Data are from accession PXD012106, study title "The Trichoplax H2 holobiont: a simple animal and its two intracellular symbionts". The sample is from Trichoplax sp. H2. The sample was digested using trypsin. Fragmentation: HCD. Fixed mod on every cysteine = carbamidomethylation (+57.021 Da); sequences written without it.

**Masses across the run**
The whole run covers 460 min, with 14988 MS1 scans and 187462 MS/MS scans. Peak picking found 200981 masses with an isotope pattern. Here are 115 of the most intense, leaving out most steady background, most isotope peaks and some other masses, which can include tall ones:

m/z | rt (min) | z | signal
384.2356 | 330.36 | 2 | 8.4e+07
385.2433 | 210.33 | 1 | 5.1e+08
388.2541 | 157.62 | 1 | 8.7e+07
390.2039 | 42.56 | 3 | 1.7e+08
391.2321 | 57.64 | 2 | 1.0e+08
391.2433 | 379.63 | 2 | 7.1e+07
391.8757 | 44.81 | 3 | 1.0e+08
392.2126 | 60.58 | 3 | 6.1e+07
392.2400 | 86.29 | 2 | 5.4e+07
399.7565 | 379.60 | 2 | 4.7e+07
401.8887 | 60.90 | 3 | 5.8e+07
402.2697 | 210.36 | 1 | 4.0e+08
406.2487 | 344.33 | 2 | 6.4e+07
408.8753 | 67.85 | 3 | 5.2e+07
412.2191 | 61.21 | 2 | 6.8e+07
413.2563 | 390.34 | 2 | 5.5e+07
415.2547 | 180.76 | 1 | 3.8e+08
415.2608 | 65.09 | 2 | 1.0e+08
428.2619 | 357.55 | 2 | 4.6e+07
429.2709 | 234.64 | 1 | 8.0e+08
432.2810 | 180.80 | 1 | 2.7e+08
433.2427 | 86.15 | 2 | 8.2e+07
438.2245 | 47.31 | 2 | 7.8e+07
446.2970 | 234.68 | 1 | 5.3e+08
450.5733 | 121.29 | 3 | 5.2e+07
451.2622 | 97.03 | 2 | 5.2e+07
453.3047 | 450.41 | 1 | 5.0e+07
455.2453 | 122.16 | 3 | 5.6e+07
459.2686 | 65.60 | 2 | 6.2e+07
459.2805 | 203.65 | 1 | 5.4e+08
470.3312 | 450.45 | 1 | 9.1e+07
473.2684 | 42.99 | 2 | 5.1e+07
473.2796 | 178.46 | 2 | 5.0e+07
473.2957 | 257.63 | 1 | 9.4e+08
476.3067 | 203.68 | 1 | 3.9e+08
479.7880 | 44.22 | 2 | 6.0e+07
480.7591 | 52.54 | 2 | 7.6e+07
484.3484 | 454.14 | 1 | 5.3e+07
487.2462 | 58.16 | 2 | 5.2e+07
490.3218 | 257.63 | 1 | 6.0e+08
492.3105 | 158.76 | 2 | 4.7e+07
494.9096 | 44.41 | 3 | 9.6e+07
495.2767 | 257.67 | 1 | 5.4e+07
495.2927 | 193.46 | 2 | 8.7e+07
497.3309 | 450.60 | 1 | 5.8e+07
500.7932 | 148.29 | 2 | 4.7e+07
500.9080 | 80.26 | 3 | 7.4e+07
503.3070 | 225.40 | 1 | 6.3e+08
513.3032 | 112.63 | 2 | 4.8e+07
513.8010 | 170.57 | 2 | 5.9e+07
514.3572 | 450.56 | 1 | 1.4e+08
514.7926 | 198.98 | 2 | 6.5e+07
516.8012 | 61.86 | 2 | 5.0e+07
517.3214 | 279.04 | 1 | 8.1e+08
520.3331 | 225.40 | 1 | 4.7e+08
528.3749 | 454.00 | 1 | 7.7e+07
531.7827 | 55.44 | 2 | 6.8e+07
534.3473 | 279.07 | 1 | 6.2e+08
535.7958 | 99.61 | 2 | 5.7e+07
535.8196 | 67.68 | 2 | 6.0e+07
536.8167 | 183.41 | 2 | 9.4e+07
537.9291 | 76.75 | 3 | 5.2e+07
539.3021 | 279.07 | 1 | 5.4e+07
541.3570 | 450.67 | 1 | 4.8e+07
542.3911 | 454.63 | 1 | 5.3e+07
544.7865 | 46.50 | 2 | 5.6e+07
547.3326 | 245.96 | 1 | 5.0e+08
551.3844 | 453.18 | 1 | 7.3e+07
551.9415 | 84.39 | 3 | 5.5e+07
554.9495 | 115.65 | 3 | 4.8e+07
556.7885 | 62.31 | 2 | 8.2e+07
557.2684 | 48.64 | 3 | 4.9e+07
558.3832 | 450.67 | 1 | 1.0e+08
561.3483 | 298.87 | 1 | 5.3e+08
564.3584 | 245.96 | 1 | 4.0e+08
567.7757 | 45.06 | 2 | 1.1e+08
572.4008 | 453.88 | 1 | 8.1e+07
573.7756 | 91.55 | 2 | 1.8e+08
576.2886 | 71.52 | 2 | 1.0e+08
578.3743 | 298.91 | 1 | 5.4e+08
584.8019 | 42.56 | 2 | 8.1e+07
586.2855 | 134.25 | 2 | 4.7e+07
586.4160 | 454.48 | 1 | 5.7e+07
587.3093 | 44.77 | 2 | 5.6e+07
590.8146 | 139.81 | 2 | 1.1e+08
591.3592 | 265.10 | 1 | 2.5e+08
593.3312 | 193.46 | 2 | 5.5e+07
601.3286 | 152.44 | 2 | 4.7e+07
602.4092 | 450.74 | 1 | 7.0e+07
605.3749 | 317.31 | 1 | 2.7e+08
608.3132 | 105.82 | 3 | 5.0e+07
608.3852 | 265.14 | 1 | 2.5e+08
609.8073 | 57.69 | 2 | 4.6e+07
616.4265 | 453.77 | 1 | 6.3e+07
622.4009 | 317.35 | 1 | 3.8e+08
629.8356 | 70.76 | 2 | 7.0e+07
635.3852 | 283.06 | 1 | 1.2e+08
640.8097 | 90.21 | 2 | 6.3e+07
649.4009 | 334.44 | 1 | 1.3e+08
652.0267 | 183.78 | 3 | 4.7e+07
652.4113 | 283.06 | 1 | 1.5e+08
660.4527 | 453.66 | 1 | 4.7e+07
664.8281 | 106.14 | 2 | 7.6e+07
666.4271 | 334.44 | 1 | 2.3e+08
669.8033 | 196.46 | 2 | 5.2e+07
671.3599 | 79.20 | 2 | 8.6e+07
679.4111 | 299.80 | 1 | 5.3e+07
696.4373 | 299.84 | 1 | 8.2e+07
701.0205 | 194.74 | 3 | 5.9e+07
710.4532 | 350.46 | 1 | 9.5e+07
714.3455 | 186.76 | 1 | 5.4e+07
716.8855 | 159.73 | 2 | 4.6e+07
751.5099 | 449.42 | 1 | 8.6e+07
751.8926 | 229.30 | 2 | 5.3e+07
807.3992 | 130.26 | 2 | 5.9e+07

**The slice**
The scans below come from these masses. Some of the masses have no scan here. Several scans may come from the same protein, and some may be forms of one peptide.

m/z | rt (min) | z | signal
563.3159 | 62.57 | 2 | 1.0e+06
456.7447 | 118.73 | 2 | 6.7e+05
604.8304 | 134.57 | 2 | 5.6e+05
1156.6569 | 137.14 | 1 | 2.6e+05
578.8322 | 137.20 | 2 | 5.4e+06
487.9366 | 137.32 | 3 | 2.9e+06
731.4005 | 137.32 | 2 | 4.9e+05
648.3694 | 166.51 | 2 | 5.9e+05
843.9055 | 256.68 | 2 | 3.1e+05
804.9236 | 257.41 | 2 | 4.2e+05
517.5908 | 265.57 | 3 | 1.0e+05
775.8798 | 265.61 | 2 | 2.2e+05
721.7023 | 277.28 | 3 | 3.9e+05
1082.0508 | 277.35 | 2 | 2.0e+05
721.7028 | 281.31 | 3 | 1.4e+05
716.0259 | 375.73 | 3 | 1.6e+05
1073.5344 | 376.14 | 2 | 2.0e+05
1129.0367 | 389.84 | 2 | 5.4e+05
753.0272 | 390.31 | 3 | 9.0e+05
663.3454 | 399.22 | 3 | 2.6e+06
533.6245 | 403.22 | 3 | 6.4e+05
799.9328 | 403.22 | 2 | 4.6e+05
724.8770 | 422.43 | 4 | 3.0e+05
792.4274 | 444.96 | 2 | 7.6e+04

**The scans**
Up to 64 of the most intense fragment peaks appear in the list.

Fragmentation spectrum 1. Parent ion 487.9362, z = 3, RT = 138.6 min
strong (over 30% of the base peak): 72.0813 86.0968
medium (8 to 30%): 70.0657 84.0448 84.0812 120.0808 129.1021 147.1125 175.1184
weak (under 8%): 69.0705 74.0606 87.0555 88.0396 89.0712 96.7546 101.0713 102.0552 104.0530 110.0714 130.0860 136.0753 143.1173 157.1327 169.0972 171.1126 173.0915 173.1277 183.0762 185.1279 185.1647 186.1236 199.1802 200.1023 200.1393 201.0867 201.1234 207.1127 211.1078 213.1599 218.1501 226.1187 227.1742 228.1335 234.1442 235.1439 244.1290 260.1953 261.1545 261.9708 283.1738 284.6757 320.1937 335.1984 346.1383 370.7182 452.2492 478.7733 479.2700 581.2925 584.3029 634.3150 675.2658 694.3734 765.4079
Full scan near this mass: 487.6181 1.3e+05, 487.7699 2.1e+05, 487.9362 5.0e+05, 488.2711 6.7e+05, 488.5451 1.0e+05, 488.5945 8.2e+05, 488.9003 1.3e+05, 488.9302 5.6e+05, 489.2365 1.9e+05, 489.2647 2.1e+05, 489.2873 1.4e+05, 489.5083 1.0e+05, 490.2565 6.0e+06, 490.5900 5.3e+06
Identified fragments:
| m/z | ion |
|---|---|
| 147.1125 | y1 |
| 74.0606 | y1(2+) |
| 218.1501 | y2 |
| 452.2492 | y4 |
| 581.2925 | y5 |
| 694.3734 | y6 |
| 765.4079 | y7 |
| 584.3029 | b6 |
| 129.1021 | y1-H2O |
| 130.0860 | y1-NH3 |
| 200.1393 | y2-H2O |
| 201.1234 | y2-NH3 |
| 171.1126 | a2 |
| 228.1335 | a3 |
| 157.1327 | internal-AI-CO |
| 173.0915 | internal-EA-CO |
| 183.0762 | internal-EA-H2O |
| 185.1279 | internal-AI |
| 186.1236 | internal-GK |
| 201.0867 | internal-EA |
| 283.1738 | internal-PGK |
| 70.0657 | P immonium |
| 84.0448 | E-H2O immonium |
| 84.0812 | K-NH3 immonium |
| 86.0968 | L/I immonium |
| 102.0552 | E immonium |
| 120.0808 | F immonium |
Top candidate: TPGKEAIAIESFAK [near certain, 99%]

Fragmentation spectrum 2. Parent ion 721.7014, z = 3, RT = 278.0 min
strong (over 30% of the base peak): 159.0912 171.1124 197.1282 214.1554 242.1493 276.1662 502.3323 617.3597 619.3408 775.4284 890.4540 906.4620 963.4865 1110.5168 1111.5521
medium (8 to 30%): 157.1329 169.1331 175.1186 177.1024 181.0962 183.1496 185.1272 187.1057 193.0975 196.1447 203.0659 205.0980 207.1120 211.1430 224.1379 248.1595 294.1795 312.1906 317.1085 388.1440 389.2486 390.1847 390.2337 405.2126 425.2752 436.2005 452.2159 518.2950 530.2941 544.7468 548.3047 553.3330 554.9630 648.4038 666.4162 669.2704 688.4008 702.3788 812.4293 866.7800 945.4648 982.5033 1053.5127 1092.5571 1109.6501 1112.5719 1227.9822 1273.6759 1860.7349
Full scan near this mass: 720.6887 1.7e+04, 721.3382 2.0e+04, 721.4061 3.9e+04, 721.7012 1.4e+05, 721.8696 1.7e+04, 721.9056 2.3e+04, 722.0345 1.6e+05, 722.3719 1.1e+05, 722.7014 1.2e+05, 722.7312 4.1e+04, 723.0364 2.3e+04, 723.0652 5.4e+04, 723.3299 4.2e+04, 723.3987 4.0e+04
Identified fragments:
| m/z | ion |
|---|---|
| 175.1186 | y1 |
| 276.1662 | y2 |
| 389.2486 | y3 |
| 502.3323 | y4 |
| 617.3597 | y5 |
| 688.4008 | y6 |
| 775.4284 | y7 |
| 890.4540 | y8 |
| 1053.5127 | y9 |
| 242.1493 | b2 |
| 553.3330 | b5 |
| 666.4162 | b6 |
| 224.1379 | b2-H2O |
| 648.4038 | b6-H2O |
| 1092.5571 | b11-H2O |
| 214.1554 | a2 |
| 183.1496 | internal-LP-CO |
| 203.0659 | internal-SD |
| 211.1430 | internal-LP |
| 294.1795 | internal-LPT-H2O |
| 312.1906 | internal-LPT |
| 317.1085 | internal-SDN |
| 388.1440 | internal-SDNA |
| 425.2752 | internal-LPTI |
Top candidate: QLPTIISDNAGYDSADLITR [near certain, 99%]

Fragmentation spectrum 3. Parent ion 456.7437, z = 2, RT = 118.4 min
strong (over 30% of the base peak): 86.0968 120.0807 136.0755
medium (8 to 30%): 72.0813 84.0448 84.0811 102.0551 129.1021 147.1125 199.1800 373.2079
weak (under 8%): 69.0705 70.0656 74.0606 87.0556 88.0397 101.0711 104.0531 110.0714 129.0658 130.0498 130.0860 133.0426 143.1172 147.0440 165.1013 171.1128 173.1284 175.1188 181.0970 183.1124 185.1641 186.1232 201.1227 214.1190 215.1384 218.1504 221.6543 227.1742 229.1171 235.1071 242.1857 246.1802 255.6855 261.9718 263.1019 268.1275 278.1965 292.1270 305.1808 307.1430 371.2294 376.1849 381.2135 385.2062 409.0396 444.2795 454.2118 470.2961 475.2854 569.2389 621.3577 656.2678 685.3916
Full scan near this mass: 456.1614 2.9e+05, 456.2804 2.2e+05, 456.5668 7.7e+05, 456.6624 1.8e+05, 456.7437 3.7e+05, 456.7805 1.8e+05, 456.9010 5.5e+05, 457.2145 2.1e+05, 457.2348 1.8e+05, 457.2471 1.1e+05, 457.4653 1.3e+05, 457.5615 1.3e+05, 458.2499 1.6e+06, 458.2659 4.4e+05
Identified fragments: no ion series assigned
Top candidate: no peptide assigned
Seems to contain ions of: LKEVLESDFCK, charge 3, m/z 456.57; its peaks: y1 147.1125, b2 242.1857, y2 307.1430, b3 371.2294, y3 454.2118, b4 470.2961, y4 569.2389, y5 656.2678

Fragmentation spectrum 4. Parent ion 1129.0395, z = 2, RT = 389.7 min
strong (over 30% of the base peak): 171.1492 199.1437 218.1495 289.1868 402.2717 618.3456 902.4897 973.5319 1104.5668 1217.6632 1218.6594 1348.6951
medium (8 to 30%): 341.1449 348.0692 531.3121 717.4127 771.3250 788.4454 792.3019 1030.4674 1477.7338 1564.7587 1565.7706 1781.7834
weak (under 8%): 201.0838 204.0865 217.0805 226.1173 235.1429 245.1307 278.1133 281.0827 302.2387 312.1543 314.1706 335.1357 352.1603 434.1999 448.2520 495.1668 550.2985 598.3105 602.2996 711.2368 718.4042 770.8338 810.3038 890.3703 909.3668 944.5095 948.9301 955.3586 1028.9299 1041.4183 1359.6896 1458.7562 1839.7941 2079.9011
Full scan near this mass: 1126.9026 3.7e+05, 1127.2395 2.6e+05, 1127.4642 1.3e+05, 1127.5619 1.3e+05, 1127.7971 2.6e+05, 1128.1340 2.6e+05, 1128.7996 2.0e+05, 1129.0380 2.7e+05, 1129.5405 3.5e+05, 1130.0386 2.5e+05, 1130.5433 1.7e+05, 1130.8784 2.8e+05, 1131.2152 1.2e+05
Identified fragments:
| m/z | ion |
|---|---|
| 218.1495 | y2 |
| 289.1868 | y3 |
| 402.2717 | y4 |
| 531.3121 | y5 |
| 618.3456 | y6 |
| 717.4127 | y7 |
| 788.4454 | y8 |
| 902.4897 | y9 |
| 973.5319 | y10 |
| 1104.5668 | y11 |
| 1217.6632 | y12 |
| 1348.6951 | y13 |
| 1477.7338 | y14 |
| 1564.7587 | y15 |
| 199.1437 | b2 |
| 909.3668 | b9 |
| 171.1492 | a2 |
| 217.0805 | internal-SE |
| 245.1307 | internal-ML |
| 278.1133 | internal-YGG |
| 314.1706 | internal-ELA |
| 335.1357 | internal-YGGG |
| 1218.6594 | y12 M+1 |
| 1565.7706 | y15 M+1 |
Top candidate: VVYGGGCSEMLMANAVSELAAK [near certain, 99%]

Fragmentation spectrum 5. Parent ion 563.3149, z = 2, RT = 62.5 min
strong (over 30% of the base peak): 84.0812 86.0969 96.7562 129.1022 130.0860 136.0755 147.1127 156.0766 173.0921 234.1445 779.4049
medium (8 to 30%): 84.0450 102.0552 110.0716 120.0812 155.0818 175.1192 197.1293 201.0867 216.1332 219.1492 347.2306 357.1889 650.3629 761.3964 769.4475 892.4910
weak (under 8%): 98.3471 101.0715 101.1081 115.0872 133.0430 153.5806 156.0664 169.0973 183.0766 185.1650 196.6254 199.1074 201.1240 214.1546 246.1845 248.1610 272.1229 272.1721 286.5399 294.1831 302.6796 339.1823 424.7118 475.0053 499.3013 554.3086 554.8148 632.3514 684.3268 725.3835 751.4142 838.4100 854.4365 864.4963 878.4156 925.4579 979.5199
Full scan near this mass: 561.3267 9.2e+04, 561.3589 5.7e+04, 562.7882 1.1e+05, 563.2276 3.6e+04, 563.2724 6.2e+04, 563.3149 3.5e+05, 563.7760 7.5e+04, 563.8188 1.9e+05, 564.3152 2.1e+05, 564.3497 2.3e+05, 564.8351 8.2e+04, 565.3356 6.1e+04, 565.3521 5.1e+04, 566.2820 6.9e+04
Identified fragments:
| m/z | ion |
|---|---|
| 147.1127 | y1 |
| 234.1445 | y2 |
| 347.2306 | y3 |
| 769.4475 | y7 |
| 201.0867 | b2 |
| 357.1889 | b3 |
| 650.3629 | b6 |
| 779.4049 | b7 |
| 892.4910 | b8 |
| 979.5199 | b9 |
| 129.1022 | y1-H2O |
| 130.0860 | y1-NH3 |
| 216.1332 | y2-H2O |
| 183.0766 | b2-H2O |
| 339.1823 | b3-H2O |
| 632.3514 | b6-H2O |
| 761.3964 | b7-H2O |
| 102.0552 | a1 |
| 173.0921 | a2 |
| 751.4142 | a7 |
| 864.4963 | a8 |
| 554.3086 | prec-H2O(2+) |
| 197.1293 | internal-PV |
| 201.1240 | internal-IS |
| 294.1831 | internal-PPV |
| 84.0450 | E-H2O immonium |
| 84.0812 | K-NH3 immonium |
| 86.0969 | L/I immonium |
| 101.1081 | K immonium |
| 554.8148 | prec-H2O(2+) M+1 |
Top candidate: EARPPVEISK [near certain, 99%]

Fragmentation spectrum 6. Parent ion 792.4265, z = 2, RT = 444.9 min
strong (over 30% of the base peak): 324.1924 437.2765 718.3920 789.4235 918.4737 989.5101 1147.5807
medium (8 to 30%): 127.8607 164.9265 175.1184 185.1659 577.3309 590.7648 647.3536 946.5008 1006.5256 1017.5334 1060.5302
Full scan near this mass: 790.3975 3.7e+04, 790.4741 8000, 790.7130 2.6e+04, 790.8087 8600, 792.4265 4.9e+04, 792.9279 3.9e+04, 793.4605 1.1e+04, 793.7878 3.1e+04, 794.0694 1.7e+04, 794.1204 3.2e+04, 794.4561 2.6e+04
Identified fragments:
| m/z | ion |
|---|---|
| 175.1184 | y1 |
| 647.3536 | y5 |
| 718.3920 | y6 |
| 789.4235 | y7 |
| 918.4737 | y8 |
| 989.5101 | y9 |
| 1147.5807 | y11 |
| 324.1924 | b3 |
| 437.2765 | b4 |
| 577.3309 | b6-H2O |
Top candidate: (pyro)-QIVISAAEAAEMVLR [near certain, 99%]

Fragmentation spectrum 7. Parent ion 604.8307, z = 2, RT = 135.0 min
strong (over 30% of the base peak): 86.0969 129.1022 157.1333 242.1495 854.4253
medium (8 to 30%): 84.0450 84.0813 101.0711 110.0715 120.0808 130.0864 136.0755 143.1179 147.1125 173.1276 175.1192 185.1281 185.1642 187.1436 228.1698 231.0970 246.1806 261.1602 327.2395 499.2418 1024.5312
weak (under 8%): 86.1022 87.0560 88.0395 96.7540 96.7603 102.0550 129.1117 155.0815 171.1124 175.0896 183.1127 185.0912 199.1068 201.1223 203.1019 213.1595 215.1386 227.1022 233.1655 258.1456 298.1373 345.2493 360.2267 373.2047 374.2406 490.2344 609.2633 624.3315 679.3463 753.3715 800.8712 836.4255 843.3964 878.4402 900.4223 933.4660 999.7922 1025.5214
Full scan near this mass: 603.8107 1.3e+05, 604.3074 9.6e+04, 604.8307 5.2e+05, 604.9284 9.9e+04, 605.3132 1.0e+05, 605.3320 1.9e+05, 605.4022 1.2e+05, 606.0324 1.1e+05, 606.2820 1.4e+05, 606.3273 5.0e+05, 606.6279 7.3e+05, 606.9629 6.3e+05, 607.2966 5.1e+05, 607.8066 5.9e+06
Identified fragments:
| m/z | ion |
|---|---|
| 147.1125 | y1 |
| 246.1806 | y2 |
| 374.2406 | y3 |
| 624.3315 | y5 |
| 753.3715 | y6 |
| 854.4253 | y7 |
| 1024.5312 | y9 |
| 185.1281 | b2 |
| 242.1495 | b3 |
| 129.1022 | y1-H2O |
| 130.0864 | y1-NH3 |
| 228.1698 | y2-H2O |
| 157.1333 | a2 |
| 143.1179 | internal-IG-CO |
| 171.1124 | internal-IG |
| 187.1436 | internal-IT-CO |
| 203.1019 | internal-TE-CO |
| 215.1386 | internal-IT |
| 231.0970 | internal-TE |
| 84.0450 | E-H2O immonium |
| 84.0813 | K-NH3 immonium |
| 86.0969 | L/I immonium |
| 101.0711 | Q immonium |
| 102.0550 | E immonium |
| 136.0755 | Y immonium |
Top candidate: AIGITESYQVK [near certain, 99%]

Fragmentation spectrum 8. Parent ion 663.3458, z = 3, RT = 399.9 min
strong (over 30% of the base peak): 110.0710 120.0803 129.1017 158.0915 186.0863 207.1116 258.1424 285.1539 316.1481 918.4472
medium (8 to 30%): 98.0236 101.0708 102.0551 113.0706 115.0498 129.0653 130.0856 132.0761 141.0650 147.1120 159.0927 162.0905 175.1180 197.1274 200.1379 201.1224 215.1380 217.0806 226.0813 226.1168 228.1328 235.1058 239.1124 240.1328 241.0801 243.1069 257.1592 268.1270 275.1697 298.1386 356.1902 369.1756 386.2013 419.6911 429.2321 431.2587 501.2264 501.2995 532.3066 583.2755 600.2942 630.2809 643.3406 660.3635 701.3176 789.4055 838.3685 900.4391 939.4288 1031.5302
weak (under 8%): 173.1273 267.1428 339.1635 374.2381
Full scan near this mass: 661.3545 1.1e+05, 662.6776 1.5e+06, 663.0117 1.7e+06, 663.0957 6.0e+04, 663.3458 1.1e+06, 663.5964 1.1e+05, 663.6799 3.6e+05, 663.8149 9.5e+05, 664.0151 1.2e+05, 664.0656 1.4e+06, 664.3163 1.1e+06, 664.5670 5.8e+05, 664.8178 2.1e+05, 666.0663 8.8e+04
Identified fragments:
| m/z | ion |
|---|---|
| 147.1120 | y1 |
| 215.1380 | b2 |
| 643.3406 | b5 |
| 900.4391 | b7 |
| 129.1017 | y1-H2O |
| 130.0856 | y1-NH3 |
| 197.1274 | b2-H2O |
| 101.0708 | Q immonium |
| 102.0551 | E immonium |
| 120.0803 | F immonium |
| 159.0927 | W immonium |
Top candidate: TLLWEQEIYLNFQYK [likely, 80%]; else TLLWEQEIYLNFYQK [long shot, 10%]
The order of two neighbouring residues is in doubt.
Further peaks fit a co-eluting peptide: NAVTDVLNQIEEQTGVQK, charge 3, m/z 662.68; its peaks: b2 186.0863, y2 275.1697, b3 285.1539, y3 374.2381, b4 386.2013, y4 431.2587, b5 501.2264, y5 532.3066, b6 600.2942, y6 660.3635, y7 789.4055, y8 918.4472, y9 1031.5302

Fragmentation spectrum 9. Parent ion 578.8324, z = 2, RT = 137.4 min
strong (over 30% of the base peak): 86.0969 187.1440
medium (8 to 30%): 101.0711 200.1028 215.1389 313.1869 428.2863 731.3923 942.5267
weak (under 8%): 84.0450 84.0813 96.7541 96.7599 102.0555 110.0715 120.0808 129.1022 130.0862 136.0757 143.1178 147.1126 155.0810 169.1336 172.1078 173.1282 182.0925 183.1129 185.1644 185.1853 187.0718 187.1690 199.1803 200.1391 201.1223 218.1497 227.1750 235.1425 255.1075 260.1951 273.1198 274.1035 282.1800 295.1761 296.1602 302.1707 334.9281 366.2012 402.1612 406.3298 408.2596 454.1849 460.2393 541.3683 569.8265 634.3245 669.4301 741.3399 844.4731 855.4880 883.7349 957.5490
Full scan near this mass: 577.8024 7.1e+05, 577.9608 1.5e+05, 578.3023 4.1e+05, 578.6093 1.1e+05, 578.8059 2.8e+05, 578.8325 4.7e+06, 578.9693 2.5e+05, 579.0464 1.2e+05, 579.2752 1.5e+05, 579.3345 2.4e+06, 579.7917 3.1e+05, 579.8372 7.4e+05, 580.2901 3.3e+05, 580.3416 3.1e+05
Identified fragments:
| m/z | ion |
|---|---|
| 147.1126 | y1 |
| 260.1951 | y2 |
| 731.3923 | y7 |
| 366.2012 | y7(2+) |
| 844.4731 | y8 |
| 957.5490 | y9 |
| 200.1028 | b2 |
| 313.1869 | b3 |
| 129.1022 | y1-H2O |
| 130.0862 | y1-NH3 |
| 182.0925 | b2-H2O |
| 295.1761 | b3-H2O |
| 296.1602 | b3-NH3 |
| 408.2596 | b4-H2O |
| 101.0711 | a1 |
| 172.1078 | a2 |
| 569.8265 | prec-H2O(2+) |
| 282.1800 | internal-LPA |
| 84.0450 | E-H2O immonium |
| 84.0813 | K-NH3 immonium |
| 86.0969 | L/I immonium |
| 102.0555 | E immonium |
Top candidate: QALLPASSEIK [near certain, 99%]

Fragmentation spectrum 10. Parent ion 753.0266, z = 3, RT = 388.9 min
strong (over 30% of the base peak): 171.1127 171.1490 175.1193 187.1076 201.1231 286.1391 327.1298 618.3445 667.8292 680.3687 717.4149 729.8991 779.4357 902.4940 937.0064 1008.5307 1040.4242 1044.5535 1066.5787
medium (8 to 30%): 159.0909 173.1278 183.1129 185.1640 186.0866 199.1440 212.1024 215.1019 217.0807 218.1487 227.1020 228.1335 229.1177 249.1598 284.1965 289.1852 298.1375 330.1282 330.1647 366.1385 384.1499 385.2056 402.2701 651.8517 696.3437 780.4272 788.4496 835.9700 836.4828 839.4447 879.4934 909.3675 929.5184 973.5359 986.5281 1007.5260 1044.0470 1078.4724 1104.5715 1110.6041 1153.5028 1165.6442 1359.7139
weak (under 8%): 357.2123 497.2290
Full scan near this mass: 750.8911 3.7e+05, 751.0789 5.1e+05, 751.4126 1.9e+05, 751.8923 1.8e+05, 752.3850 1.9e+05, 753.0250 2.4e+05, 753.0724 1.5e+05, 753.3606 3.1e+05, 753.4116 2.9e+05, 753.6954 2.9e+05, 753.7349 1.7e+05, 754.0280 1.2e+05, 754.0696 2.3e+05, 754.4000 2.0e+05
The same neutral mass as scan 4, in a different charge state. The peaks in common include scan 4's y3, y4, y6, y7, y8, y9, y10 and y11.
Identified fragments:
| m/z | ion |
|---|---|
| 218.1487 | y2 |
| 289.1852 | y3 |
| 402.2701 | y4 |
| 618.3445 | y6 |
| 717.4149 | y7 |
| 788.4496 | y8 |
| 902.4940 | y9 |
| 973.5359 | y10 |
| 1104.5715 | y11 |
| 199.1440 | b2 |
| 909.3675 | b9 |
| 1040.4242 | b10 |
| 1153.5028 | b11 |
| 201.1231 | y2-NH3 |
| 171.1490 | a2 |
| 330.1647 | internal-SEL |
| 385.2056 | internal-ELAA |
Top candidate: VVYGGGCSEMLMANAVSELAAK [near certain, 99%]

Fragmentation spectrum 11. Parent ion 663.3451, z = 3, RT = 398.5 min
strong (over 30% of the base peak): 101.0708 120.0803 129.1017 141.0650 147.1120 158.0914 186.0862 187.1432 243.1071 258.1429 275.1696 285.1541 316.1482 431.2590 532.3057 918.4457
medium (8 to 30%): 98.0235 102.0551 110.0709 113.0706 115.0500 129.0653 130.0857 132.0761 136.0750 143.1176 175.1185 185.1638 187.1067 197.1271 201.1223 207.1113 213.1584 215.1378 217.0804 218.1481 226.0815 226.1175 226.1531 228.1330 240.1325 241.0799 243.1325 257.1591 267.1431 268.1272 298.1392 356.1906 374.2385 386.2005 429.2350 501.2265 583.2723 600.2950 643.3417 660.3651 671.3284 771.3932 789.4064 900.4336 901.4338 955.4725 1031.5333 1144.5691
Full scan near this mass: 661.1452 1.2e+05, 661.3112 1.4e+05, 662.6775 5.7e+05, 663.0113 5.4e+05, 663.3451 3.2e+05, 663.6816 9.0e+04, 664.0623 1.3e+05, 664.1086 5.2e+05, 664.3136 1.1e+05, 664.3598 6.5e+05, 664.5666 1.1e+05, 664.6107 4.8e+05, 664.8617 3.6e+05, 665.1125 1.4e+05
Identified fragments:
| m/z | ion |
|---|---|
| 147.1120 | y1 |
| 275.1696 | y2 |
| 215.1378 | b2 |
| 643.3417 | b5 |
| 771.3932 | b6 |
| 900.4336 | b7 |
| 129.1017 | y1-H2O |
| 130.0857 | y1-NH3 |
| 257.1591 | y2-H2O |
| 258.1429 | y2-NH3 |
| 197.1271 | b2-H2O |
| 187.1432 | a2 |
| 101.0708 | Q immonium |
| 102.0551 | E immonium |
| 120.0803 | F immonium |
| 136.0750 | Y immonium |
Top candidate: TLLWEQEIYLNFYQK [toss-up, 40%]; else TLLWEQEIYLNFQYK [long shot, 35%]
The order of two neighbouring residues is in doubt.
Further peaks fit a co-eluting peptide: NAVTDVLNQIEEQTGVQK, charge 3, m/z 662.68; its peaks: b2 186.0862, b3 285.1541, y3 374.2385, b4 386.2005, y4 431.2590, b5 501.2265, y5 532.3057, b6 600.2950, y6 660.3651, y7 789.4064, y8 918.4457, b9 955.4725, y9 1031.5333

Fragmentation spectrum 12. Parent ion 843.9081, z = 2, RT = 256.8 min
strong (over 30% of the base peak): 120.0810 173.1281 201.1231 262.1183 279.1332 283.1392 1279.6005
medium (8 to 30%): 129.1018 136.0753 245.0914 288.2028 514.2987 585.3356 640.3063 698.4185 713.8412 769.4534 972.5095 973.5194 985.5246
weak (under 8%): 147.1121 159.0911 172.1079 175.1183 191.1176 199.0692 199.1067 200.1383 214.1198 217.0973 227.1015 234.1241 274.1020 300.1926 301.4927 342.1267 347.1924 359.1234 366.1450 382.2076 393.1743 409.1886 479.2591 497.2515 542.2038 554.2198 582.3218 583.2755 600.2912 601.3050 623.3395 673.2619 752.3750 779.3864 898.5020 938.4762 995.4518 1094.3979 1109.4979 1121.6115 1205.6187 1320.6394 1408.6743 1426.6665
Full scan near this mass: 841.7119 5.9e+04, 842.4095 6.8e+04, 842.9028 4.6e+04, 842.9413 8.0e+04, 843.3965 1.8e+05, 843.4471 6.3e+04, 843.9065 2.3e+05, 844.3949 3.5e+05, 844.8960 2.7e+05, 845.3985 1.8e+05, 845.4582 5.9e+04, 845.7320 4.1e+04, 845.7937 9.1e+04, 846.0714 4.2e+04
Identified fragments:
| m/z | ion |
|---|---|
| 279.1332 | y2 |
| 393.1743 | y3 |
| 201.1231 | b2 |
| 300.1926 | b3 |
| 582.3218 | b6 |
| 1408.6743 | b13 |
| 173.1281 | a2 |
| 283.1392 | internal-PGQ |
| 382.2076 | internal-VPGQ |
| 479.2591 | internal-PGQPV |
| 497.2515 | internal-PVNW |
| 136.0753 | Y immonium |
| 159.0911 | W immonium |
Top candidate: TVVPGQPVNWSENPY [toss-up, 60%]
Further peaks fit a co-eluting peptide: FAM(ox)DGYSEALAPELR, charge 2, m/z 843.40; its peaks: y1 175.1183, y2 288.2028, b3 366.1450, y4 514.2987, y5 585.3356, y6 698.4185, y7 769.4534, y8 898.5020, y9 985.5246, y11 1205.6187, y12 1320.6394

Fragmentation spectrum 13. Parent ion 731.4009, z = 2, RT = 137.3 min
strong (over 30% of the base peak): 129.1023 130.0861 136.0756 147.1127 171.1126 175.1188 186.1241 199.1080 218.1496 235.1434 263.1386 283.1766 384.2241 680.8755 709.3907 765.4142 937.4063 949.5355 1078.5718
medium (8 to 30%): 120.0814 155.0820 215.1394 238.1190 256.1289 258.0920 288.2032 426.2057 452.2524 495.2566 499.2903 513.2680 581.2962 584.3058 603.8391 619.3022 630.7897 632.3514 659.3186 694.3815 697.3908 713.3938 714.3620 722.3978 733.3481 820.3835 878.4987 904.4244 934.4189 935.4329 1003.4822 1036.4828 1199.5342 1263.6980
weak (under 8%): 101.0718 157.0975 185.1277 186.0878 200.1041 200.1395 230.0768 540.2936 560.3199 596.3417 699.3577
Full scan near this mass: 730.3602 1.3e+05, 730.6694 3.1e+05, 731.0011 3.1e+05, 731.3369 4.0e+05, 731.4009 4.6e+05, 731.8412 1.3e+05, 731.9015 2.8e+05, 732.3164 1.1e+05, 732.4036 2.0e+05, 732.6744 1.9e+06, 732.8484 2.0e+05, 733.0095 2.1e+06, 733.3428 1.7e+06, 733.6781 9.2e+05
Same neutral mass as scan 1, in a different charge state. The peaks in common include that scan's b6, y1, y2, y4, y5, y6 and y7.
Identified fragments:
| m/z | ion |
|---|---|
| 147.1127 | y1 |
| 218.1496 | y2 |
| 452.2524 | y4 |
| 581.2962 | y5 |
| 694.3815 | y6 |
| 765.4142 | y7 |
| 878.4987 | y8 |
| 949.5355 | y9 |
| 1078.5718 | y10 |
| 603.8391 | y11(2+) |
| 1263.6980 | y12 |
| 632.3514 | y12(2+) |
| 680.8755 | y13(2+) |
| 199.1080 | b2 |
| 256.1289 | b3 |
| 384.2241 | b4 |
| 513.2680 | b5 |
| 584.3058 | b6 |
| 697.3908 | b7 |
| 129.1023 | y1-H2O |
| 130.0861 | y1-NH3 |
| 200.1395 | y2-H2O |
| 238.1190 | b3-H2O |
| 495.2566 | b5-H2O |
| 540.2936 | b11-H2O(2+) |
| 171.1126 | a2 |
| 722.3978 | prec-H2O(2+) |
| 155.0820 | internal-PG |
| 185.1277 | internal-AI |
| 186.1241 | internal-GK |
| 283.1766 | internal-PGK |
| 596.3417 | internal-PGKEAI |
| 120.0814 | F immonium |
Top candidate: TPGKEAIAIESFAK [near certain, 99%]

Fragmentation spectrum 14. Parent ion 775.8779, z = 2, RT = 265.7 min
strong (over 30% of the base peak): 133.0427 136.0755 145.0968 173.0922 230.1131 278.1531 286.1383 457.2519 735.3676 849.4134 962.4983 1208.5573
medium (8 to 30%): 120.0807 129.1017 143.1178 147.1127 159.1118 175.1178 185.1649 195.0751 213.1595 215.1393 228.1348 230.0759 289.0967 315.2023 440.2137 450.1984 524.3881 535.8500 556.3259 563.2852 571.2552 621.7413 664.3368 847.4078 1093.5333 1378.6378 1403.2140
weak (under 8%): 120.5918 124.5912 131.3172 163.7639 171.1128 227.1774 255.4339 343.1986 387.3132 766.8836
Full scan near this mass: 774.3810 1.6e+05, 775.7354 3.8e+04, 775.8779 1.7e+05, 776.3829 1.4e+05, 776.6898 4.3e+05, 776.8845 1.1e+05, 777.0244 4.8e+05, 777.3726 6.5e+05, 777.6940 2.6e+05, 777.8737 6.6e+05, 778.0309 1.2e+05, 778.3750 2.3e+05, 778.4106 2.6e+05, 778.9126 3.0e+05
Identified fragments:
| m/z | ion |
|---|---|
| 147.1127 | y1 |
| 278.1531 | y2 |
| 450.1984 | y4 |
| 563.2852 | y5 |
| 664.3368 | y6 |
| 735.3676 | y7 |
| 849.4134 | y8 |
| 962.4983 | y9 |
| 1093.5333 | y10 |
| 1208.5573 | y11 |
| 173.0922 | b2 |
| 230.1131 | b3 |
| 343.1986 | b4 |
| 129.1017 | y1-H2O |
| 440.2137 | b5-H2O |
| 571.2552 | b6-H2O |
| 145.0968 | a2 |
| 315.2023 | a4 |
| 143.1178 | internal-GL-CO |
| 171.1128 | internal-GL |
| 215.1393 | internal-TI |
| 228.1348 | internal-IN |
| 286.1383 | internal-GLD |
Top candidate: TAGLDMINATIGDMK [near certain, 99%]

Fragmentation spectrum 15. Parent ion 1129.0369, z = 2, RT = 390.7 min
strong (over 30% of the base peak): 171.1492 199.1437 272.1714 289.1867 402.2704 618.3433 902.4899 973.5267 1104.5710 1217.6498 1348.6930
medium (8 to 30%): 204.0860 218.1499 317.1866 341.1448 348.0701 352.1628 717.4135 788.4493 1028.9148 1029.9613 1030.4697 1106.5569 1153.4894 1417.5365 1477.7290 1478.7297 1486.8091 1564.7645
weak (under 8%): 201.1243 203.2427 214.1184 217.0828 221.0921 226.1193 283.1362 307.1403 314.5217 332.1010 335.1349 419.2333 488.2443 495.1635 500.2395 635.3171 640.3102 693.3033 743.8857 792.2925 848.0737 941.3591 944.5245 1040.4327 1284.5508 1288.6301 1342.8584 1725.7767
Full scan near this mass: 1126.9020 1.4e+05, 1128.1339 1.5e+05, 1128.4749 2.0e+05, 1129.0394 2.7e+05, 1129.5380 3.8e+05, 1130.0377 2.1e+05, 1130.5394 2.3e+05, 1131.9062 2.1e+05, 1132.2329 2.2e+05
The same neutral mass as scan 10, at another charge, but 2 min later. Shared peaks include scan 10's y3, y4, y6, y7, y8, y9, y10 and y11.
Identified fragments:
| m/z | ion |
|---|---|
| 218.1499 | y2 |
| 289.1867 | y3 |
| 402.2704 | y4 |
| 618.3433 | y6 |
| 717.4135 | y7 |
| 788.4493 | y8 |
| 902.4899 | y9 |
| 973.5267 | y10 |
| 1104.5710 | y11 |
| 1217.6498 | y12 |
| 1348.6930 | y13 |
| 1477.7290 | y14 |
| 1564.7645 | y15 |
| 1029.9613 | y20(2+) |
| 199.1437 | b2 |
| 419.2333 | b4 |
| 693.3033 | b7 |
| 1153.4894 | b11 |
| 1284.5508 | b12 |
| 201.1243 | y2-NH3 |
| 171.1492 | a2 |
| 217.0828 | internal-SE |
| 221.0921 | internal-YG |
| 332.1010 | internal-GGGC |
| 335.1349 | internal-YGGG |
| 1030.4697 | y20(2+) M+1 |
| 1478.7297 | y14 M+1 |
Top candidate: VVYGGGCSEMLMANAVSELAAK [near certain, 99%]

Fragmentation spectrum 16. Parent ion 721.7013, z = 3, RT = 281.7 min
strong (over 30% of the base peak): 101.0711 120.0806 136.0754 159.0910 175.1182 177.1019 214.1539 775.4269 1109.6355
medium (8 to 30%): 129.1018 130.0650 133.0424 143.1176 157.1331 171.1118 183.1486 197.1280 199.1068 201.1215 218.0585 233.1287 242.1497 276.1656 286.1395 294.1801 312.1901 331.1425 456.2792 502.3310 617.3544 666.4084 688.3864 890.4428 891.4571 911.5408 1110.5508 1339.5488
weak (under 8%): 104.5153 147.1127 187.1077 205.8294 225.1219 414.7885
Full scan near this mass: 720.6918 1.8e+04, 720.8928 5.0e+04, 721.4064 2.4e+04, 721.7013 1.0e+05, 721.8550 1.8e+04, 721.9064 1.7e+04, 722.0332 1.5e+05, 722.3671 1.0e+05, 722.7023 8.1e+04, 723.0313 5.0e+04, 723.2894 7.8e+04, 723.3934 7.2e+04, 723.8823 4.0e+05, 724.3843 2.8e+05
Same precursor as scan 2, but 4 min later. Recurring here: scan 2's b6, y1, y2, y4, y5, y6, y7 and y8.
Identified fragments:
| m/z | ion |
|---|---|
| 175.1182 | y1 |
| 276.1656 | y2 |
| 502.3310 | y4 |
| 617.3544 | y5 |
| 688.3864 | y6 |
| 775.4269 | y7 |
| 890.4428 | y8 |
| 1110.5508 | y10 |
| 242.1497 | b2 |
| 666.4084 | b6 |
| 225.1219 | b2-NH3 |
| 101.0711 | a1 |
| 214.1539 | a2 |
| 171.1118 | internal-PT-CO |
| 199.1068 | internal-PT |
| 201.1215 | internal-IS |
| 294.1801 | internal-LPT-H2O |
| 312.1901 | internal-LPT |
| 136.0754 | Y immonium |
Top candidate: QLPTIISDNAGYDSADLITR [near certain, 99%]

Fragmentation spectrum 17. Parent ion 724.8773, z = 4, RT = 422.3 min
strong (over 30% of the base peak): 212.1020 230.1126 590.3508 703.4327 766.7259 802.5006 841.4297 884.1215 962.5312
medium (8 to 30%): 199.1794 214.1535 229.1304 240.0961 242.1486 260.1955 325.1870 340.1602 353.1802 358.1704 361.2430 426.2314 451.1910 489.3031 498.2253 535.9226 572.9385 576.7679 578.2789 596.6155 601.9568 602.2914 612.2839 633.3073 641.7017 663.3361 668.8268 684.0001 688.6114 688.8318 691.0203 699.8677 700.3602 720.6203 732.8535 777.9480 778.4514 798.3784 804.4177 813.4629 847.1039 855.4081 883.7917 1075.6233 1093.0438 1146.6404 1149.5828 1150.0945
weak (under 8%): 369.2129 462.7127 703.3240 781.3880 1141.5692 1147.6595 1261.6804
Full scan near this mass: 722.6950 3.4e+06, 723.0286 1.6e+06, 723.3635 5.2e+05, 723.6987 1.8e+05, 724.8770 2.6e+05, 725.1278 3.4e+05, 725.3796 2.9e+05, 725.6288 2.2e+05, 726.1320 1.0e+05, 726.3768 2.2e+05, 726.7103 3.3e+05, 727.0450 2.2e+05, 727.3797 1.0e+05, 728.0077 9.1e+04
Identified fragments:
| m/z | ion |
|---|---|
| 260.1955 | y2 |
| 361.2430 | y3 |
| 489.3031 | y4 |
| 590.3508 | y5 |
| 703.4327 | y6 |
| 802.5006 | y7 |
| 962.5312 | y8 |
| 1075.6233 | y9 |
| 1146.6404 | y10 |
| 1261.6804 | y11 |
| 699.8677 | y12(2+) |
| 1093.0438 | y19(2+) |
| 1149.5828 | y20(2+) |
| 766.7259 | y20(3+) |
| 804.4177 | y21(3+) |
| 847.1039 | y22(3+) |
| 230.1126 | b3 |
| 358.1704 | b4 |
| 212.1020 | b3-H2O |
| 340.1602 | b4-H2O |
| 720.6203 | prec-NH3(4+) |
| 214.1535 | internal-QI-CO |
| 242.1486 | internal-QI |
| 1150.0945 | y20(2+) M+1 |
Top candidate: GATQQILDEADRSLHDALCVLTQTIK [near certain, 99%]

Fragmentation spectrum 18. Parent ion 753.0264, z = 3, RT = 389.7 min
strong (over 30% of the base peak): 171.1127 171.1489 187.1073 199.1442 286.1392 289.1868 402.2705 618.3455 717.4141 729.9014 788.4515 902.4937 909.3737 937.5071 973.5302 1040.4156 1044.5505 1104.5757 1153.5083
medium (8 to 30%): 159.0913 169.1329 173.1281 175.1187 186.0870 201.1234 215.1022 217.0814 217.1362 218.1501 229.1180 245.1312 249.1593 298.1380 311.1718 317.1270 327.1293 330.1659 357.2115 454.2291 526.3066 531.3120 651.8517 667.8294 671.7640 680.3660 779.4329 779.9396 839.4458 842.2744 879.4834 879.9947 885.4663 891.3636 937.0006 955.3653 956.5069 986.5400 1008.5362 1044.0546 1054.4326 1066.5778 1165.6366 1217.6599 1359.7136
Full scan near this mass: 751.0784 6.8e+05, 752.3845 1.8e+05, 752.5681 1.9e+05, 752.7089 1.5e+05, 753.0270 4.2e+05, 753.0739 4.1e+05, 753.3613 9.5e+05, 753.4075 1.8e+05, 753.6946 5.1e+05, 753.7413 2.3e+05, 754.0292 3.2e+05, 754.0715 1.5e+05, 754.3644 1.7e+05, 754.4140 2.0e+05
Same precursor as scan 10. The peaks in common include scan 10's y3, y4, y6, y7, y8, y9, y10 and y11.
Identified fragments:
| m/z | ion |
|---|---|
| 218.1501 | y2 |
| 289.1868 | y3 |
| 402.2705 | y4 |
| 531.3120 | y5 |
| 618.3455 | y6 |
| 717.4141 | y7 |
| 788.4515 | y8 |
| 902.4937 | y9 |
| 973.5302 | y10 |
| 1104.5757 | y11 |
| 1217.6599 | y12 |
| 199.1442 | b2 |
| 909.3737 | b9 |
| 1040.4156 | b10 |
| 1153.5083 | b11 |
| 201.1234 | y2-NH3 |
| 885.4663 | y9-NH3 |
| 956.5069 | y10-NH3 |
| 891.3636 | b9-H2O |
| 171.1489 | a2 |
| 186.0870 | internal-AN |
| 187.1073 | internal-VS |
| 217.0814 | internal-SE |
| 217.1362 | internal-ML-CO |
| 245.1312 | internal-ML |
| 317.1270 | internal-MAN |
| 330.1659 | internal-SEL |
Top candidate: VVYGGGCSEMLMANAVSELAAK [near certain, 99%]
Further peaks fit a co-eluting peptide: GLDVDSLVVGHVQVNQATHIR, charge 3, m/z 753.07; its peaks: b2 171.1127, y1 175.1187, b3 286.1392, y4 526.3066, y7 839.4458, y9 1066.5778, y10 1165.6366

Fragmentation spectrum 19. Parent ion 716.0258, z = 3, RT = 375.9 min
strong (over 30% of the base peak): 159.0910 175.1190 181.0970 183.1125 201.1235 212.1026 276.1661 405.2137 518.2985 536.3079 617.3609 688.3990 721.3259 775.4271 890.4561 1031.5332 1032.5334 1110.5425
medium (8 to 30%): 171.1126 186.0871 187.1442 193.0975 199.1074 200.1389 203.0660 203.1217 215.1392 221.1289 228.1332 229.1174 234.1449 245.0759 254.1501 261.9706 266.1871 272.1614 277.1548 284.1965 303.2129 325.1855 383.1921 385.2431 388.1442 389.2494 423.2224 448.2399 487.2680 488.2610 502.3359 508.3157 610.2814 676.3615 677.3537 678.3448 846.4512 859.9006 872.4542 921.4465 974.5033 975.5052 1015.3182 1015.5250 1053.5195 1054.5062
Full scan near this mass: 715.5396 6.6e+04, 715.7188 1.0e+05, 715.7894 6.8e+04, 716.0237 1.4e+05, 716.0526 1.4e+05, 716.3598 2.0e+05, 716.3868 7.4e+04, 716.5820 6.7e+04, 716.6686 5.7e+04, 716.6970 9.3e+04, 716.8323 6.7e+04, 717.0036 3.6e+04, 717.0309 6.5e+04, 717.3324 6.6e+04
Relative to scan 16, the neutral mass is about 17.03 Da lighter. The peaks in common include that scan's y1, y2, y4, y5, y6, y7, y8 and y10.
Identified fragments:
| m/z | ion |
|---|---|
| 175.1190 | y1 |
| 276.1661 | y2 |
| 389.2494 | y3 |
| 502.3359 | y4 |
| 617.3609 | y5 |
| 688.3990 | y6 |
| 775.4271 | y7 |
| 890.4561 | y8 |
| 1053.5195 | y9 |
| 1110.5425 | y10 |
| 423.2224 | b4 |
| 536.3079 | b5 |
| 872.4542 | y8-H2O |
| 405.2137 | b4-H2O |
| 518.2985 | b5-H2O |
| 508.3157 | a5 |
| 171.1126 | internal-PT-CO |
| 181.0970 | internal-PT-H2O |
| 183.1125 | internal-IS-H2O |
| 186.0871 | internal-NA |
| 187.1442 | internal-TI-CO |
| 199.1074 | internal-PT |
| 201.1235 | internal-IS |
| 203.0660 | internal-SD |
| 215.1392 | internal-TI |
| 229.1174 | internal-DL |
| 388.1442 | internal-SDNA |
Top candidate: (pyro)-QLPTIISDNAGYDSADLITR [near certain, 99%]

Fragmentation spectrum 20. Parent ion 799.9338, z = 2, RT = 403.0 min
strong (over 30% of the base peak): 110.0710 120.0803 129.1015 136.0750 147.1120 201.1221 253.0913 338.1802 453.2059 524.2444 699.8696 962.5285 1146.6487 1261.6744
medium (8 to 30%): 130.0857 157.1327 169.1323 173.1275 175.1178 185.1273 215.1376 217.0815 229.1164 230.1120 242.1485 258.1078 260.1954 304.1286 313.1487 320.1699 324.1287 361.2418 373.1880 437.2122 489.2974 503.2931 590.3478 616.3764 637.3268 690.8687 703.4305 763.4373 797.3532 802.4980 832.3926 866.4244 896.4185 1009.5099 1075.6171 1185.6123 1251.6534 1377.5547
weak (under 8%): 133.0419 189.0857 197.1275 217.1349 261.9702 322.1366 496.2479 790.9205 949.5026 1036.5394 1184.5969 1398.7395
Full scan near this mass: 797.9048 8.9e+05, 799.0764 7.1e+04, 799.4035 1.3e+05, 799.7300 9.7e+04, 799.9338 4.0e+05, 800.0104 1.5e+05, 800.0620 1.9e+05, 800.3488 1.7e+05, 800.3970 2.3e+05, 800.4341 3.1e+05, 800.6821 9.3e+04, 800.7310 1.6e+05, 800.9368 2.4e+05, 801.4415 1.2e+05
Relative to scan 17, the neutral mass is about 1297.63 Da lighter. Shared peaks include scan 17's y5, y6, y7, y8, y9, y10, y11 and y12(2+).
Identified fragments:
| m/z | ion |
|---|---|
| 147.1120 | y1 |
| 260.1954 | y2 |
| 361.2418 | y3 |
| 489.2974 | y4 |
| 590.3478 | y5 |
| 703.4305 | y6 |
| 802.4980 | y7 |
| 962.5285 | y8 |
| 1075.6171 | y9 |
| 1146.6487 | y10 |
| 1261.6744 | y11 |
| 1398.7395 | y12 |
| 699.8696 | y12(2+) |
| 201.1221 | b2 |
| 338.1802 | b3 |
| 453.2059 | b4 |
| 524.2444 | b5 |
| 637.3268 | b6 |
| 797.3532 | b7 |
| 896.4185 | b8 |
| 1009.5099 | b9 |
| 129.1015 | y1-H2O |
| 130.0857 | y1-NH3 |
| 690.8687 | y12-H2O(2+) |
| 320.1699 | b3-H2O |
| 496.2479 | b9-H2O(2+) |
| 173.1275 | a2 |
| 790.9205 | prec-H2O(2+) |
| 157.1327 | internal-AL-CO |
| 185.1273 | internal-AL |
| 197.1275 | internal-LT-H2O |
| 215.1376 | internal-LT |
| 230.1120 | internal-TQ |
| 253.0913 | internal-HD |
| 324.1287 | internal-HDA |
| 373.1880 | internal-LCV |
| 437.2122 | internal-LHDA |
| 110.0710 | H immonium |
| 133.0419 | C(cam) immonium |
Top candidate: SLHDALCVLTQTIK [near certain, 99%]

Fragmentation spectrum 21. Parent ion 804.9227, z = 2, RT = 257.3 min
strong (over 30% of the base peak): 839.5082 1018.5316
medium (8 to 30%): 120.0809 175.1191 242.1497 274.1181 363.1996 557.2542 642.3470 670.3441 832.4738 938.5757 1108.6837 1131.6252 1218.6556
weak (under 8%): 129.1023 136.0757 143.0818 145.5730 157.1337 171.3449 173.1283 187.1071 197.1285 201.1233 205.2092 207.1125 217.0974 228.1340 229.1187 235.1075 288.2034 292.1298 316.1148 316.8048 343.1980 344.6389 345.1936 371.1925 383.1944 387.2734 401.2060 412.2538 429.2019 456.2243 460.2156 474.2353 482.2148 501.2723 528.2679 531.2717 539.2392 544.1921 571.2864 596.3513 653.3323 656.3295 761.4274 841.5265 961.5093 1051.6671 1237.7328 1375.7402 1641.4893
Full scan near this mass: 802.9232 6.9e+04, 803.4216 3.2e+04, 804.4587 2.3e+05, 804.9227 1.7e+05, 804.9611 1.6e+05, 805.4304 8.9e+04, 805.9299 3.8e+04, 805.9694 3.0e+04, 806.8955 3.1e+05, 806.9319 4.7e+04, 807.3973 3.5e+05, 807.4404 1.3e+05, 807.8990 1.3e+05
Identified fragments:
| m/z | ion |
|---|---|
| 175.1191 | y1 |
| 288.2034 | y2 |
| 387.2734 | y3 |
| 761.4274 | y6 |
| 832.4738 | y7 |
| 961.5093 | y8 |
| 1018.5316 | y9 |
| 1131.6252 | y10 |
| 1218.6556 | y11 |
| 235.1075 | b2 |
| 292.1298 | b3 |
| 217.0974 | b2-H2O |
| 274.1181 | b3-H2O |
| 460.2156 | b5-H2O |
| 207.1125 | a2 |
| 371.1925 | internal-LGEA |
| 474.2353 | internal-CTIV |
| 120.0809 | F immonium |
Top candidate: FSGVSLGEACTIVLR [near certain, 99%]

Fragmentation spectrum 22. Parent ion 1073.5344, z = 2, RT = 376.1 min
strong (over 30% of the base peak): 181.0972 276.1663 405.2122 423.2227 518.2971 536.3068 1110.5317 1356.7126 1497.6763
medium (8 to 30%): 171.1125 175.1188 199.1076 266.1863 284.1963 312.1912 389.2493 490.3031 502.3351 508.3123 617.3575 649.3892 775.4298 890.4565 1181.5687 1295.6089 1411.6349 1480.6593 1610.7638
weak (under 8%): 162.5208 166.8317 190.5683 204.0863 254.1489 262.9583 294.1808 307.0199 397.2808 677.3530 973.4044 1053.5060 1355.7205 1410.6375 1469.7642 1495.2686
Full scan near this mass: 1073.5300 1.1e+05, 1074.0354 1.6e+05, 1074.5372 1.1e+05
Same neutral mass as scan 19, in a different charge state and at about the same time. Recurring here: that scan's y2, y3, y4, y5, y7, y8, y9 and y10.
Identified fragments:
| m/z | ion |
|---|---|
| 175.1188 | y1 |
| 276.1663 | y2 |
| 389.2493 | y3 |
| 502.3351 | y4 |
| 617.3575 | y5 |
| 775.4298 | y7 |
| 890.4565 | y8 |
| 1053.5060 | y9 |
| 1110.5317 | y10 |
| 1181.5687 | y11 |
| 1295.6089 | y12 |
| 1410.6375 | y13 |
| 1497.6763 | y14 |
| 1610.7638 | y15 |
| 423.2227 | b4 |
| 536.3068 | b5 |
| 649.3892 | b6 |
| 1480.6593 | y14-NH3 |
| 405.2122 | b4-H2O |
| 518.2971 | b5-H2O |
| 294.1808 | a3 |
| 508.3123 | a5 |
| 171.1125 | internal-PT-CO |
| 181.0972 | internal-PT-H2O |
| 199.1076 | internal-PT |
| 312.1912 | internal-LPT |
Top candidate: (pyro)-QLPTIISDNAGYDSADLITR [near certain, 99%]

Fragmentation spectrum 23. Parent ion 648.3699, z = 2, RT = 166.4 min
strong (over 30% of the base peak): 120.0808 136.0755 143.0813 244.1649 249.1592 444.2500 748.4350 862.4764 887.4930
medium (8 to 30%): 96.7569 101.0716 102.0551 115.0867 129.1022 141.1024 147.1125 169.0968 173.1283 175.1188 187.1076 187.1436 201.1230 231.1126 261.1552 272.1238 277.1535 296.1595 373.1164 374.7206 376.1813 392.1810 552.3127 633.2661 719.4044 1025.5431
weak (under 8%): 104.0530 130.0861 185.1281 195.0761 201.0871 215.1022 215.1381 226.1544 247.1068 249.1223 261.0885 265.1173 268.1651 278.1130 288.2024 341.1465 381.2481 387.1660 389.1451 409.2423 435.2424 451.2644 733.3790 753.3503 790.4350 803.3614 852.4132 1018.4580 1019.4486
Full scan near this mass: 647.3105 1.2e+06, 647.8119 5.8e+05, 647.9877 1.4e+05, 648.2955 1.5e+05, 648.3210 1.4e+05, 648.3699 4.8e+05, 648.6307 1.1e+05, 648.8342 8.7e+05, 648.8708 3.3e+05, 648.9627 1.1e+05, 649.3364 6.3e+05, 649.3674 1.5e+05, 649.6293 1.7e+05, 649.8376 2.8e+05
Identified fragments:
| m/z | ion |
|---|---|
| 175.1188 | y1 |
| 719.4044 | y6 |
| 790.4350 | y7 |
| 887.4930 | y8 |
| 444.2500 | y8(2+) |
| 296.1595 | b3 |
| 409.2423 | b4 |
| 435.2424 | y8-H2O(2+) |
| 733.3790 | b8-H2O |
| 552.3127 | b11-H2O(2+) |
| 268.1651 | a3 |
| 381.2481 | a4 |
| 101.0716 | Q immonium |
| 102.0551 | E immonium |
Top candidate: (pyro)-QALLPASSEIKR [very likely, 90%]
Further peaks fit a co-eluting peptide: AAEYNPVTYIR, charge 2, m/z 648.83; its peaks: b2 143.0813, b3 272.1238, y2 288.2024, y3 451.2644, y6 748.4350, y7 862.4764, y8 1025.5431

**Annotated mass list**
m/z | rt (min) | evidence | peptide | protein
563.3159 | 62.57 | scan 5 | EARPPVEISK | NADH dehydrogenase [ubiquinone] 1 alpha subcomplex subunit 7 (B3S1S9)
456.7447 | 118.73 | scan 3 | unlabelled | -
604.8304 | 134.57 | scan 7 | AIGITESYQVK | T-complex protein 1 subunit beta (B3SC24)
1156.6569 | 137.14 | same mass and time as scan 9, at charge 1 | QALLPASSEIK | NADH dehydrogenase [ubiquinone] 1 alpha subcomplex subunit 7 (B3S1S9)
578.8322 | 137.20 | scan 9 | QALLPASSEIK | NADH dehydrogenase [ubiquinone] 1 alpha subcomplex subunit 7 (B3S1S9)
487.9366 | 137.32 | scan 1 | TPGKEAIAIESFAK | T-complex protein 1 subunit beta (B3SC24)
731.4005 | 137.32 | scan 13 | TPGKEAIAIESFAK | T-complex protein 1 subunit beta (B3SC24)
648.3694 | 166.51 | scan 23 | (pyro)-QALLPASSEIKR | NADH dehydrogenase [ubiquinone] 1 alpha subcomplex subunit 7 (B3S1S9)
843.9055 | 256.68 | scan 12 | TVVPGQPVNWSENPY (uncertain) | NADH dehydrogenase [ubiquinone] 1 alpha subcomplex subunit 7 (B3S1S9), if the peptide is right
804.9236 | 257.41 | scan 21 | FSGVSLGEACTIVLR | T-complex protein 1 subunit beta (B3SC24)
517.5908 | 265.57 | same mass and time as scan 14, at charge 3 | TAGLDMINATIGDMK | T-complex protein 1 subunit beta (B3SC24)
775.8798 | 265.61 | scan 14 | TAGLDMINATIGDMK | T-complex protein 1 subunit beta (B3SC24)
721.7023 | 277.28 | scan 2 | QLPTIISDNAGYDSADLITR | T-complex protein 1 subunit beta (B3SC24)
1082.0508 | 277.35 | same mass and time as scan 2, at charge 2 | QLPTIISDNAGYDSADLITR | T-complex protein 1 subunit beta (B3SC24)
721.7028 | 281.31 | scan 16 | QLPTIISDNAGYDSADLITR | T-complex protein 1 subunit beta (B3SC24)
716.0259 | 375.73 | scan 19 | (pyro)-QLPTIISDNAGYDSADLITR | T-complex protein 1 subunit beta (B3SC24)
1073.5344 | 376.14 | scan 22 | (pyro)-QLPTIISDNAGYDSADLITR | T-complex protein 1 subunit beta (B3SC24)
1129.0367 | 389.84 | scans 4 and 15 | VVYGGGCSEMLMANAVSELAAK | T-complex protein 1 subunit beta (B3SC24)
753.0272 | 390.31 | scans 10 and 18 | VVYGGGCSEMLMANAVSELAAK | T-complex protein 1 subunit beta (B3SC24)
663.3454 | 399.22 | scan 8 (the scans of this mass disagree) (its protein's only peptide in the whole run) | TLLWEQEIYLNFQYK (uncertain) | WH1 domain-containing protein (B3RTG8), if the peptide is right (rests on one peptide)
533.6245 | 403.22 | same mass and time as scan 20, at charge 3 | SLHDALCVLTQTIK | T-complex protein 1 subunit beta (B3SC24)
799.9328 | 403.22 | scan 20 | SLHDALCVLTQTIK | T-complex protein 1 subunit beta (B3SC24)
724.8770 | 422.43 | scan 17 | GATQQILDEADRSLHDALCVLTQTIK | T-complex protein 1 subunit beta (B3SC24)
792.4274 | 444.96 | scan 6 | (pyro)-QIVISAAEAAEMVLR | T-complex protein 1 subunit beta (B3SC24)

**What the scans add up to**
- Scans 1, 2, 4, 6, 7, 10, 13, 14, 15, 16, 17, 18, 19, 20, 21 and 22: 9 peptides of T-complex protein 1 subunit beta (TRIADDRAFT_61824, B3SC24, Trichoplax adhaerens). These scans cover residues 393-433, 437-472, 476-495, 506-531 and 533-547 of its 593 residues.
- Scans 5, 9 and 23: 3 peptides of NADH dehydrogenase [ubiquinone] 1 alpha subcomplex subunit 7 (TRIADDRAFT_64063, B3S1S9, Trichoplax adhaerens). These scans cover residues 67-88 of its 110 residues. Scan 12 may belong here too.